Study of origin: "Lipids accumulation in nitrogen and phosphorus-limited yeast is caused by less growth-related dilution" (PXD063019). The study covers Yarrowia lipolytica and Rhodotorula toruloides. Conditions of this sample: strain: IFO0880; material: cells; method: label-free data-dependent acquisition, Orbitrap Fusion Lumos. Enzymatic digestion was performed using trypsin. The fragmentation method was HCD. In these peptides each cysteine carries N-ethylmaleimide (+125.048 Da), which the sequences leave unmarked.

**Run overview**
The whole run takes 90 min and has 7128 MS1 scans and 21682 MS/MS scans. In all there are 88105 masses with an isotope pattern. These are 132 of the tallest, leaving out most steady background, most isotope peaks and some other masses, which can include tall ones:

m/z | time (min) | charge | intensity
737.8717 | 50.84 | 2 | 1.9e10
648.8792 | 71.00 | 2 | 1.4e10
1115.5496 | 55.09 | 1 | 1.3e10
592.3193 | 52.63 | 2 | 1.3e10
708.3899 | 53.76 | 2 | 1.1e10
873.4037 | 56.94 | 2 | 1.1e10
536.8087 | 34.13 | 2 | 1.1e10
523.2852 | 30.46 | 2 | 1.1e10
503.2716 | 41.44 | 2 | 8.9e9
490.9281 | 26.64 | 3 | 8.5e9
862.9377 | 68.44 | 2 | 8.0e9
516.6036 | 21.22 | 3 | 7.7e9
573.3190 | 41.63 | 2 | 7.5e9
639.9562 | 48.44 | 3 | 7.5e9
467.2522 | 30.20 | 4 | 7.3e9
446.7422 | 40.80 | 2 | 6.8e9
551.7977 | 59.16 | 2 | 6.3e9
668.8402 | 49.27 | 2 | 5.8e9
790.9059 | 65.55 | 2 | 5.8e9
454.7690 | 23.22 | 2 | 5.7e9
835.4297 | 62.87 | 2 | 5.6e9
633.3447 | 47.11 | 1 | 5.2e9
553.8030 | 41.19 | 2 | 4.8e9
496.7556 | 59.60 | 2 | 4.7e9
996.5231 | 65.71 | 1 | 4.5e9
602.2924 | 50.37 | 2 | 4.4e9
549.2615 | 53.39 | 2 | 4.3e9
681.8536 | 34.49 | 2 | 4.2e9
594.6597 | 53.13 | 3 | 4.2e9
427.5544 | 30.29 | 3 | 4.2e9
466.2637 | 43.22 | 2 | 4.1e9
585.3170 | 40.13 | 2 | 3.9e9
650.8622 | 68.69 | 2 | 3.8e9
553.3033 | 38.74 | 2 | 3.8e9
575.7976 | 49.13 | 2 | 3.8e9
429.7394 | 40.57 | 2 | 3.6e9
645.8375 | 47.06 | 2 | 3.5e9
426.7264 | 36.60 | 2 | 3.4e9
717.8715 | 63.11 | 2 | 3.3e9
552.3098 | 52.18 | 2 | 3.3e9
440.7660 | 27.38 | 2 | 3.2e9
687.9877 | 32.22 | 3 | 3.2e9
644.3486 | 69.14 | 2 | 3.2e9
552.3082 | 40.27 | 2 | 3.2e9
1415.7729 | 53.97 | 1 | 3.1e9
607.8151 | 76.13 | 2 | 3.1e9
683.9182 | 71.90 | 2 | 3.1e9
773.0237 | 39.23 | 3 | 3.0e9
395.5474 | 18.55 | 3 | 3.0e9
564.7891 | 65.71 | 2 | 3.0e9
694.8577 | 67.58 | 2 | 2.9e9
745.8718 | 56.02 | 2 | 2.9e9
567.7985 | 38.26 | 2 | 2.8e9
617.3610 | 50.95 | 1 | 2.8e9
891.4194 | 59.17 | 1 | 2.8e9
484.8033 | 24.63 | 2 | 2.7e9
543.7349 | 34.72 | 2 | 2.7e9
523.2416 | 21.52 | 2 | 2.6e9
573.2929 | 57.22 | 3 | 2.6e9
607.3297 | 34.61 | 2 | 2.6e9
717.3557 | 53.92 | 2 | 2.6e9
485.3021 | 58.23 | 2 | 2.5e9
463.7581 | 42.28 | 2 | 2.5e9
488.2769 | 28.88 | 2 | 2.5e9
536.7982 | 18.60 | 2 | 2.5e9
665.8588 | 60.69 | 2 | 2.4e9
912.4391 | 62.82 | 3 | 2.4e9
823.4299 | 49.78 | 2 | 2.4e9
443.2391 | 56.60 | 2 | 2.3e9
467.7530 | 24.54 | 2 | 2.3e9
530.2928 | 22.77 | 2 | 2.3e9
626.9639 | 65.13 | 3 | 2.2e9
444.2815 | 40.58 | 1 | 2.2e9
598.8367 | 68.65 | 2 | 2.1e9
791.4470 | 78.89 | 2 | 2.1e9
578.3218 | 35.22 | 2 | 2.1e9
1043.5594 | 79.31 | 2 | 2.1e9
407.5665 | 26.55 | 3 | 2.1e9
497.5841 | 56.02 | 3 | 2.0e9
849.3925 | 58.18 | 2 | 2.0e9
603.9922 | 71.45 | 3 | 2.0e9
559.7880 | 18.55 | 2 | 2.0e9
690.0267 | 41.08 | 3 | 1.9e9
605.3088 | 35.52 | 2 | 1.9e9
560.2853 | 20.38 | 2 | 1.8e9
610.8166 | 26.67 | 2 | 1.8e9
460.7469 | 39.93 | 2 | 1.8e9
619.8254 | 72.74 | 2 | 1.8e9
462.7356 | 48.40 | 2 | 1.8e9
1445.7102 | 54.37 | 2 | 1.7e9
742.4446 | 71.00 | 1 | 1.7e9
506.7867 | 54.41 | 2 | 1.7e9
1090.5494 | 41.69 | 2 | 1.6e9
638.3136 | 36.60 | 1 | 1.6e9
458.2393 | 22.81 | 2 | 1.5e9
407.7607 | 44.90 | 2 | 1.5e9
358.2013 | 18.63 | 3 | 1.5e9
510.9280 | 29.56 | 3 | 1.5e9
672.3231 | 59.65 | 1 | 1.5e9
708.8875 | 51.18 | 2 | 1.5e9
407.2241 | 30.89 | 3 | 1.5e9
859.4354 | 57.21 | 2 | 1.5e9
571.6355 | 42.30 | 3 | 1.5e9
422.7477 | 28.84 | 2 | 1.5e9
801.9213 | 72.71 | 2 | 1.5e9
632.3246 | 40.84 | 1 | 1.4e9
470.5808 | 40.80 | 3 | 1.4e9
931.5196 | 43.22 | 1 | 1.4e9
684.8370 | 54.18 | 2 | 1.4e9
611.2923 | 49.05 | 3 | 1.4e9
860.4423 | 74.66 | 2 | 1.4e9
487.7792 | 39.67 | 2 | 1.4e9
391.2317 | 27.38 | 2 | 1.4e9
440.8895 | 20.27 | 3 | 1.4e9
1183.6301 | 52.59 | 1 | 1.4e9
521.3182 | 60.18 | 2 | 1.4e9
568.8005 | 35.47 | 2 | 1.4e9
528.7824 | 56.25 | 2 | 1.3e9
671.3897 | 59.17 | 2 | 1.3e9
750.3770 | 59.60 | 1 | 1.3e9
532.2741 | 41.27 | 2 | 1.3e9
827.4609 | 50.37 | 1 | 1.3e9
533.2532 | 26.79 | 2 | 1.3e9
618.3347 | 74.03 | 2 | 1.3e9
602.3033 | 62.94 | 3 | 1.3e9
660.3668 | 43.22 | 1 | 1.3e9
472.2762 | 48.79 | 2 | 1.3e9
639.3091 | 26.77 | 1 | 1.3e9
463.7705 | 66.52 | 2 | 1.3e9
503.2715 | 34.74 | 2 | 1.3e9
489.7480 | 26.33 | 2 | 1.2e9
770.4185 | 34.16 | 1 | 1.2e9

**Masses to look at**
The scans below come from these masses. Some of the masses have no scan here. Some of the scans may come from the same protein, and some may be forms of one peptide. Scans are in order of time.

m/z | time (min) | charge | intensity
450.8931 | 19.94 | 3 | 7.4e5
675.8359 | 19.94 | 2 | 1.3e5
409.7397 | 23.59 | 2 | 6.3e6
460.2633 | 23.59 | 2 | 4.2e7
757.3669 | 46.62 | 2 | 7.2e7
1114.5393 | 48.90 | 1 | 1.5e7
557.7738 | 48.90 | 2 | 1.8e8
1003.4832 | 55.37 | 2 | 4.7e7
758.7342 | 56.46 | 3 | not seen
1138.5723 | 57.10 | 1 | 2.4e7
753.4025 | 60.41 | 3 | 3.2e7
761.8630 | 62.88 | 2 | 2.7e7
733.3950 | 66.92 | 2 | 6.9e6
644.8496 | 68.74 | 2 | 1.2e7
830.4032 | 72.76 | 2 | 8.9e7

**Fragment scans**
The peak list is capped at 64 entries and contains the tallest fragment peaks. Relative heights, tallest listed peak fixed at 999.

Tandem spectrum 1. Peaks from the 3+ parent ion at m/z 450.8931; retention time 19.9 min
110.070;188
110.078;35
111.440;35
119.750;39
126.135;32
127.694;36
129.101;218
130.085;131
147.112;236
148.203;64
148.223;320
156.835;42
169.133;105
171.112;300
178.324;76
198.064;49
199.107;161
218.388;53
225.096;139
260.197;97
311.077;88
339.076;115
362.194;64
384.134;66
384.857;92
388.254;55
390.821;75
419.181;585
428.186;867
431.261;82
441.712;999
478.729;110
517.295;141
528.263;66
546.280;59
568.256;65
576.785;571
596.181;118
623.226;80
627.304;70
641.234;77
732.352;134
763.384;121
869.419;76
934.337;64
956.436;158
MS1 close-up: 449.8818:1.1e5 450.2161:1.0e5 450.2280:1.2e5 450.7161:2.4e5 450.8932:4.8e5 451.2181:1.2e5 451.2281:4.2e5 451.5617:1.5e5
Best hit: PTPVSHGEDLGNK - almost certain
From: Ribosomal protein (AAT19DRAFT_16003, A0A061AI54)
What each peak is:
immonium H	110.070
y1-18	129.101
y1-17	130.085
y1	147.112
a2	171.112
b2	199.107
y11(3+)	384.857
y4	431.261
y9(2+)	478.729
y10(2+)	528.263
y5	546.280
y11(2+)	576.785
y12(2+)	627.304
y7	732.352
y8	869.419
y9	956.436

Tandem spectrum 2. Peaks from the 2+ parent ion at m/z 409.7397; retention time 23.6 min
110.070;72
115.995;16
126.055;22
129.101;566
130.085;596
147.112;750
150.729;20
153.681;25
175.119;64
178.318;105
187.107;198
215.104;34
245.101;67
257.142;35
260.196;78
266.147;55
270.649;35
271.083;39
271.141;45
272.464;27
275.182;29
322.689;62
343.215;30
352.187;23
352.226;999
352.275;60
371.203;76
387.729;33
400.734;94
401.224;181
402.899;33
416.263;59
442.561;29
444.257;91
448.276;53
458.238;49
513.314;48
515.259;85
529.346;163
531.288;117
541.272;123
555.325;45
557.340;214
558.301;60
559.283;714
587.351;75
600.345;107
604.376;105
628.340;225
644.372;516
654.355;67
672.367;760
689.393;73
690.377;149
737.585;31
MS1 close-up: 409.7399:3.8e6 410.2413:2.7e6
Best hit: DVRSTLK - almost certain
From: Ribosomal protein (AAT19DRAFT_16003, A0A061AI54)
What each peak is:
y1-18	129.101
y1-17	130.085
y1	147.112
a2	187.107
b2	215.104
y2	260.196
b5-18(2+)	271.141
y6(2+)	352.226
b3	371.203
parent-18(2+)	400.734
parent-17(2+)	401.224
int. VRST	444.257
y4	448.276
b4	458.238
a5	531.288
b5-18	541.272
b5	559.283
y5-17	587.351
y5	604.376
a6	644.372
b6-18	654.355
b6	672.367

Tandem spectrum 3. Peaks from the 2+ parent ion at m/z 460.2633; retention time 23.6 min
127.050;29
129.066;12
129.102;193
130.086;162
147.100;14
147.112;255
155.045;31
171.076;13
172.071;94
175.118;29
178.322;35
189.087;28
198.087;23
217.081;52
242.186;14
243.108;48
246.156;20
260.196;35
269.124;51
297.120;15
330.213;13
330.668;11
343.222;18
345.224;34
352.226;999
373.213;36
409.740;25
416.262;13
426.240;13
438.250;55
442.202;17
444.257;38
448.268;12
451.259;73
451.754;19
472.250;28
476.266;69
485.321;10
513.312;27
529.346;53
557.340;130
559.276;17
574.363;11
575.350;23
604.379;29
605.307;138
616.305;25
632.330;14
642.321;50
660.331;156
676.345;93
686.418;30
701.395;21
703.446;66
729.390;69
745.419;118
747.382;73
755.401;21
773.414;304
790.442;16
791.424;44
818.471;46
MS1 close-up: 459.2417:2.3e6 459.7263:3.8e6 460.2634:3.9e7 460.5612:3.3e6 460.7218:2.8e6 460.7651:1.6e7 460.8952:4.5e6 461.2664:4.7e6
Relative to scan 2, this peptide measures about 101.05 Da heavier. The two peak together, so the shorter may have broken off the longer in the ion source. Shared peaks include that scan's y1, y2, y5 and y6(2+). Moved by the same mass: that scan's b3 to 472.250 (b4 here), b4 to 559.276 (b5 here), b5 to 660.331 (b6 here), b6 to 773.414 (b7 here).
Best hit: TDVRSTLK - almost certain
From: Ribosomal protein (AAT19DRAFT_16003, A0A061AI54)
What each peak is:
y1-18	129.102
y1-17	130.086
y1	147.112
a2	189.087
b2	217.081
y2-18	242.186
y2	260.196
b6(2+)	330.668
y6-18(2+)	343.222
y6(2+)	352.226
y7(2+)	409.740
a4	444.257
parent-18(2+)	451.259
parent-17(2+)	451.754
b4	472.250
b5	559.276
y5	604.379
b6-18	642.321
b6	660.331
y6-17	686.418
y6	703.446
a7	745.419
b7-18	755.401
b7	773.414
y7	818.471

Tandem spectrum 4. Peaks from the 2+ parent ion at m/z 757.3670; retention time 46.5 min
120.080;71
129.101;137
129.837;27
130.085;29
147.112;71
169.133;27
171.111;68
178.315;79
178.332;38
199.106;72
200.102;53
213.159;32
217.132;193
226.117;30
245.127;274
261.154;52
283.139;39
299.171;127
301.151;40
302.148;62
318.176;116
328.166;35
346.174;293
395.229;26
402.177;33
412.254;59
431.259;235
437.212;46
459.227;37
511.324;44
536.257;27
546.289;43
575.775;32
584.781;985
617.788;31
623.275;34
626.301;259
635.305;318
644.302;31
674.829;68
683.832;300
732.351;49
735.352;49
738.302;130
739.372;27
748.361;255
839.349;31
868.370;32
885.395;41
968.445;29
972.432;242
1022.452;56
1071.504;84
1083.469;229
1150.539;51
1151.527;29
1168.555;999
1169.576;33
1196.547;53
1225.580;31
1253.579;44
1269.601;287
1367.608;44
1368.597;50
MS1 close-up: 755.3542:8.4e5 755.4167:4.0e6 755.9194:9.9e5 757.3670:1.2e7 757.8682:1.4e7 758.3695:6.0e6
Relative to scan 1, this peptide measures about 163.06 Da heavier. Recurring here: scan 1's y1, y4, y5 and y7.
Best hit: FPTPVSH[+15.9949]GEDLGNK - highly likely
From: Ribosomal protein (AAT19DRAFT_16003, A0A061AI54)
What each peak is:
immonium F	120.080
y1-18	129.101
y1-17	130.085
y1	147.112
int. LG	171.111
int. PT	199.106
a2	217.132
b2	245.127
y2	261.154
y3-17	301.151
y3	318.176
b3-18	328.166
b3	346.174
int. PTPV	395.229
y4	431.259
int. PVSH[+15.9949]	437.212
y10(2+)	536.257
y5	546.289
y11-18(2+)	575.775
y11(2+)	584.781
int. PVSH[+15.9949]GE	623.275
y12-18(2+)	626.301
y12(2+)	635.305
y13-18(2+)	674.829
y13(2+)	683.832
y7	732.351
parent-18(2+)	748.361
y8-17	868.370
y8	885.395
b9	968.445
y9	972.432
y10	1071.504
b10	1083.469
y11-18	1150.539
y11-17	1151.527
y11	1168.555
b11	1196.547
a12	1225.580
b12	1253.579
y12	1269.601
b13	1367.608

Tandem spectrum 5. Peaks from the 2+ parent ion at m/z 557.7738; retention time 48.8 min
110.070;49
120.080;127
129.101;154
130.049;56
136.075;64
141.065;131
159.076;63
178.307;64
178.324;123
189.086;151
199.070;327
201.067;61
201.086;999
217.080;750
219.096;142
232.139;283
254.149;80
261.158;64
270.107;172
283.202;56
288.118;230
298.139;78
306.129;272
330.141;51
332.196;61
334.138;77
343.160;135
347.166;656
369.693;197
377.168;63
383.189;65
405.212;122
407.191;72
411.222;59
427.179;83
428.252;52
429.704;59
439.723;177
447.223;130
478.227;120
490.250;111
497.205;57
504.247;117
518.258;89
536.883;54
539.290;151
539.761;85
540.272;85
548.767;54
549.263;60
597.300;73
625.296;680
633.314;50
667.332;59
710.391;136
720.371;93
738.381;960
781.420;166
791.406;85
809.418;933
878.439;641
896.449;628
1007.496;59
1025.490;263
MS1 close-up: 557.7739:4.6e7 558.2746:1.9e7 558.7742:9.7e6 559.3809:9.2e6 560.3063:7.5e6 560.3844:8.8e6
Best hit: KYDAFLASEA - almost certain
From: Ribosomal protein (AAT19DRAFT_16003, A0A061AI54)
What each peak is:
immonium F	120.080
immonium Y	136.075
int. AS-18	141.065
int. AS	159.076
int. SE-28	189.086
int. SE-18	199.070
y2-18	201.086
int. SE	217.080
y2	219.096
int. FL	261.158
y3-18	288.118
y3	306.129
int. AFL	332.196
int. DAF	334.138
b6(2+)	369.693
y4	377.168
b7(2+)	405.212
b3	407.191
b8-18(2+)	439.723
int. DAFL	447.223
b4	478.227
y5	490.250
int. YDAF	497.205
b9-18(2+)	504.247
parent-18(2+)	548.767
parent-17(2+)	549.263
a5	597.300
b5	625.296
b6-18	720.371
b6	738.381
a7	781.420
b7-18	791.406
b7	809.418
b8-18	878.439
b8	896.449
b9	1025.490

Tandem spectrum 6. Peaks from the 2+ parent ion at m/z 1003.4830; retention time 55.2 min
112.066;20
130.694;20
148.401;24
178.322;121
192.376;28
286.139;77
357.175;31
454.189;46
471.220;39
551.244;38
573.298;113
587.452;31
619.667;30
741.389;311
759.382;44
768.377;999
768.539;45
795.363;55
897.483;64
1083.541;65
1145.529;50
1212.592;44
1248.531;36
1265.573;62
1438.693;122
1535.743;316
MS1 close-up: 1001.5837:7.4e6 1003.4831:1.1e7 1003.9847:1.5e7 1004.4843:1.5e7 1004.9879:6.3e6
Best hit: GEVANPPEEWGVPAPGGGSAK - highly likely
From: RNA polymerase II-associated protein (FGENESH: predicted gene_1.240, A0A0K3C479)
What each peak is:
b3	286.139
b4	357.175
b5-17	454.189
b5	471.220
b6-17	551.244
y7	573.298
y9	741.389
y16-18(2+)	759.382
y16(2+)	768.377
y11	897.483
y12	1083.541
y13	1212.592
b12	1265.573
y15	1438.693
y16	1535.743

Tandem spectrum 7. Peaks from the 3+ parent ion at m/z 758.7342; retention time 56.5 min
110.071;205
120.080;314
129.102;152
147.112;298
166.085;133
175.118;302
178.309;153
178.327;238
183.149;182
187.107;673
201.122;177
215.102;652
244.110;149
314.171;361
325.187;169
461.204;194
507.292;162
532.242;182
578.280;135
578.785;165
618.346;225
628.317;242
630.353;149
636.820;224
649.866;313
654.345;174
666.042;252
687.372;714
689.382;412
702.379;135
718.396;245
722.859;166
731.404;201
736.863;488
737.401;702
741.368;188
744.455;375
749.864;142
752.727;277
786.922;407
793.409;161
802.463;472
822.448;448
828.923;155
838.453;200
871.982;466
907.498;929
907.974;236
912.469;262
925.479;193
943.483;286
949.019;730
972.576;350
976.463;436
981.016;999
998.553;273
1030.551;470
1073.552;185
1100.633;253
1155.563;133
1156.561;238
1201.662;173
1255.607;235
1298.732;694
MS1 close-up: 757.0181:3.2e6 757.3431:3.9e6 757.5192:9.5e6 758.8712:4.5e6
Best hit: DVVM[+15.9949]AVAHHPTQGILATGALEK - almost certain
From: RHTO0S04e09956g1_1 (RHTO0S_04e09956g, A0A061ARL7)
What each peak is:
immonium H	110.071
y1-18	129.102
y1	147.112
a2	187.107
b2	215.102
b3	314.171
b4	461.204
b5	532.242
b11-18(2+)	578.785
y6	618.346
y13(2+)	649.866
y19(3+)	654.345
y20(3+)	687.372
y7	689.382
y14(2+)	718.396
b14(2+)	736.863
parent-64(3+)	737.401
parent-18(3+)	752.727
y15(2+)	786.922
b15(2+)	793.409
y8	802.463
y16(2+)	822.448
b16(2+)	828.923
y17(2+)	871.982
y18(2+)	907.498
b18(2+)	907.974
b9-64	912.469
b19(2+)	943.483
y19-64(2+)	949.019
y10	972.576
b9	976.463
y19(2+)	981.016
y20-64(2+)	998.553
y20(2+)	1030.551
y11	1100.633
b11-18	1156.561
y12	1201.662
y13	1298.732

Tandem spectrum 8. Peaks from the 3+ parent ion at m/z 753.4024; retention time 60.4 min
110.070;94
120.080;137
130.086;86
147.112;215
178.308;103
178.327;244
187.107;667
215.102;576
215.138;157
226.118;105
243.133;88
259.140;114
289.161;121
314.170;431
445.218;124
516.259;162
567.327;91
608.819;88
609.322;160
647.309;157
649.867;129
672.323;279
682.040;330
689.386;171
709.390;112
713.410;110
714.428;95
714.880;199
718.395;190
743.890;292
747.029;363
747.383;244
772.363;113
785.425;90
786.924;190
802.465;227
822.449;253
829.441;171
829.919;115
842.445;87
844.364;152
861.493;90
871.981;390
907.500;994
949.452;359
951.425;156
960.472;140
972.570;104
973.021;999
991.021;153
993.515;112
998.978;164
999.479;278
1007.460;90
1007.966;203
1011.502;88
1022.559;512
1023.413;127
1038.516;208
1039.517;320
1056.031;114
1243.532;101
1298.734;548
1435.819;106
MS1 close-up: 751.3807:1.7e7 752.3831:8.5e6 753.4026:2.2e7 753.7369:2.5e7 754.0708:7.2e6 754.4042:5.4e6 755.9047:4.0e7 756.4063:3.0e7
Against scan 7, the neutral mass is about 16.00 Da lighter. Recurring here: that scan's y10, y13, y13(2+), y14(2+), y15(2+), y16(2+), y17(2+) and y18(2+). Moved by the same mass, divided by the ion's charge: that scan's b4 to 445.218, b9 to 960.472, b15(2+) to 785.425, y19(2+) to 973.021, y20(2+) to 1022.559.
Best hit: DVVMAVAHHPTQGILATGALEK - almost certain
From: RHTO0S04e09956g1_1 (RHTO0S_04e09956g, A0A061ARL7)
What each peak is:
immonium H	110.070
y1-17	130.086
y1	147.112
a2	187.107
b2	215.102
int. LE-28	215.138
int. LE	243.133
b3	314.170
b4	445.218
y13(2+)	649.867
b13(2+)	672.323
y20(3+)	682.040
y7	689.386
y14-18(2+)	709.390
y14(2+)	718.395
b15(2+)	785.425
y15(2+)	786.924
y8	802.465
y16(2+)	822.449
y17(2+)	871.981
y18(2+)	907.500
b9	960.472
y10	972.570
y19(2+)	973.021
y20(2+)	1022.559
b10-18	1039.517
y13	1298.734

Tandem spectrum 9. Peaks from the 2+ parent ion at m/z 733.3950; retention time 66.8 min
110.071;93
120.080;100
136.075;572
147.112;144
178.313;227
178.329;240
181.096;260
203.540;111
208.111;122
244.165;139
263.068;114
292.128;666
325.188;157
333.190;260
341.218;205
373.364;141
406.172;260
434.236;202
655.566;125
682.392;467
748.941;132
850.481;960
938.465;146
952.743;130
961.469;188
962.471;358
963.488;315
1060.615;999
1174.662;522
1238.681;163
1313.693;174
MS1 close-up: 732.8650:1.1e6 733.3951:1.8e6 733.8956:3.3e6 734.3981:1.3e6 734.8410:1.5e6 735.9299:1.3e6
Best hit: YQNPLPAPPFPPK - almost certain
From: RNA polymerase II-associated protein (FGENESH: predicted gene_1.240, A0A0K3C479)
What each peak is:
immonium F	120.080
immonium Y	136.075
y1	147.112
y2	244.165
b2	292.128
int. NPL	325.188
y6-17(2+)	333.190
y3	341.218
b3	406.172
y6	682.392
y8	850.481
b9-17	961.469
y10	1060.615
y11	1174.662

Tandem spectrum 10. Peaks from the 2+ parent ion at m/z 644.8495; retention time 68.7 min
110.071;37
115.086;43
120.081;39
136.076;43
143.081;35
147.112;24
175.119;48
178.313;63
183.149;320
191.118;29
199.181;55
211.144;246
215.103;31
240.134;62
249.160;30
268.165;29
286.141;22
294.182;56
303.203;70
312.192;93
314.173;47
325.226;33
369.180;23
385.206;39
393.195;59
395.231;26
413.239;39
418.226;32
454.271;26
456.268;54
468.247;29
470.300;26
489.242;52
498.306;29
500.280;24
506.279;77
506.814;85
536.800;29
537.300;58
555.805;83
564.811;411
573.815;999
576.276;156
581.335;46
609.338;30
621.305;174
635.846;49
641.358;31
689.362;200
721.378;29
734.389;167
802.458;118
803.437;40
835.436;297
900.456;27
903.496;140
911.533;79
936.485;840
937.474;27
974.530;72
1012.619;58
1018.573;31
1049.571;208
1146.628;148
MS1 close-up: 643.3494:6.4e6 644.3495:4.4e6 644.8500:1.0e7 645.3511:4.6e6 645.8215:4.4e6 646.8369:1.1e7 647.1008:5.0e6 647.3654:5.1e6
Best hit: AAPLTTLDLSMR - almost certain
From: Translation initiation factor eIF-2B subunit alpha/beta/delta-like protein (FGENESH: predicted gene_3.562, A0A0K3CCG3)
What each peak is:
a2	115.086
b2	143.081
y1	175.119
int. PL-28	183.149
int. PL	211.144
b3	240.134
int. PLT-18	294.182
int. PLT	312.192
y3	393.195
int. PLTT	413.239
y7(2+)	418.226
b5	454.271
y4-17	489.242
y4	506.279
b6-18	537.300
y10-18(2+)	564.811
y10(2+)	573.815
y11(2+)	609.338
y5	621.305
parent-18(2+)	635.846
int. PLTTLD	641.358
y6	734.389
y7	835.436
y8	936.485
y9	1049.571
y10	1146.628

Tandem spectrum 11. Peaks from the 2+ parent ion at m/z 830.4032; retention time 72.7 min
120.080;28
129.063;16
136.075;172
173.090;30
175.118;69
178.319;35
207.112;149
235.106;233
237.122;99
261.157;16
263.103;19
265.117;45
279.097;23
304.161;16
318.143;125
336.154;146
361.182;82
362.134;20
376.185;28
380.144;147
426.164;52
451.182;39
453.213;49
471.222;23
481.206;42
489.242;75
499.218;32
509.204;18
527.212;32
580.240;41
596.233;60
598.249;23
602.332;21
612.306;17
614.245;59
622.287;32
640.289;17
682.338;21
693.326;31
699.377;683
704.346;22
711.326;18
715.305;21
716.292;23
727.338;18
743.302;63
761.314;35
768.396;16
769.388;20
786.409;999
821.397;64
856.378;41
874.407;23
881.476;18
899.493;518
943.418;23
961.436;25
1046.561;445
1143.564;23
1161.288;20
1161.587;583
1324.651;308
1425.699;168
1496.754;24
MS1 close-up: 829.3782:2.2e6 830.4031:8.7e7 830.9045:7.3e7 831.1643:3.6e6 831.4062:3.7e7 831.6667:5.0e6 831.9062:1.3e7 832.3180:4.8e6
Best hit: YATYDFLSPIQGER - almost certain
From: RNA polymerase II-associated protein (FGENESH: predicted gene_1.240, A0A0K3C479)
What each peak is:
immonium F	120.080
immonium Y	136.075
int. AT	173.090
y1	175.118
a2	207.112
b2	235.106
int. TY-28	237.122
int. FL	261.157
int. DF	263.103
int. TY	265.117
int. YD	279.097
y2	304.161
b3-18	318.143
b3	336.154
y3	361.182
int. TYD-18	362.134
int. DFL	376.185
int. TYD	380.144
int. YDF	426.164
int. ATYD	451.182
a4	471.222
b4-18	481.206
y4	489.242
b4	499.218
int. TYDF	527.212
b5-18	596.233
b5	614.245
y6	699.377
y12-18(2+)	704.346
b6-18	743.302
b6	761.314
y7-18	768.396
y7-17	769.388
y7	786.409
parent-18(2+)	821.397
b7-18	856.378
y8-18	881.476
y8	899.493
b8-18	943.418
b8	961.436
y9	1046.561
y10	1161.587
y11	1324.651
y12	1425.699

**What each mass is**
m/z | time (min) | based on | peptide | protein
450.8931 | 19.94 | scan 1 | PTPVSHGEDLGNK | Ribosomal protein (A0A061AI54)
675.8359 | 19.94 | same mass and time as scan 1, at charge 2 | PTPVSHGEDLGNK | Ribosomal protein (A0A061AI54)
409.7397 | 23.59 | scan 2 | DVRSTLK | Ribosomal protein (A0A061AI54)
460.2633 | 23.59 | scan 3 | TDVRSTLK | Ribosomal protein (A0A061AI54)
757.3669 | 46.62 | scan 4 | FPTPVSH[+15.9949]GEDLGNK | Ribosomal protein (A0A061AI54)
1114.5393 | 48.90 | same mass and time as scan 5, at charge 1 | KYDAFLASEA | Ribosomal protein (A0A061AI54)
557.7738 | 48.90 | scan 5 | KYDAFLASEA | Ribosomal protein (A0A061AI54)
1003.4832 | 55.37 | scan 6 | GEVANPPEEWGVPAPGGGSAK | RNA polymerase II-associated protein (A0A0K3C479)
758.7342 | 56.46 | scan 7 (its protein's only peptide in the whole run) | DVVM[+15.9949]AVAHHPTQGILATGALEK | RHTO0S04e09956g1_1 (A0A061ARL7) (rests on one peptide)
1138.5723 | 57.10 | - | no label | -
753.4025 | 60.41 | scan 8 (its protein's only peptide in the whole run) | DVVMAVAHHPTQGILATGALEK | RHTO0S04e09956g1_1 (A0A061ARL7) (rests on one peptide)
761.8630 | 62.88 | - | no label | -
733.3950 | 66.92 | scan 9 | YQNPLPAPPFPPK | RNA polymerase II-associated protein (A0A0K3C479)
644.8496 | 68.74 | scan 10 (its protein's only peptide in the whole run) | AAPLTTLDLSMR | Translation initiation factor eIF-2B subunit alpha/beta/delta-like protein (A0A0K3CCG3) (rests on one peptide)
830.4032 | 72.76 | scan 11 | YATYDFLSPIQGER | RNA polymerase II-associated protein (A0A0K3C479)

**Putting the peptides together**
- Scans 1, 2, 3, 4 and 5: 5 peptides of Ribosomal protein (AAT19DRAFT_16003, A0A061AI54). These scans cover residues 108-117, 136-149 and 151-158 of its 219 residues.
- Scans 6, 9 and 11: 3 peptides of RNA polymerase II-associated protein (FGENESH: predicted gene_1.240, A0A0K3C479). These scans cover residues 17-29, 40-53 and 415-435 of its 463 residues.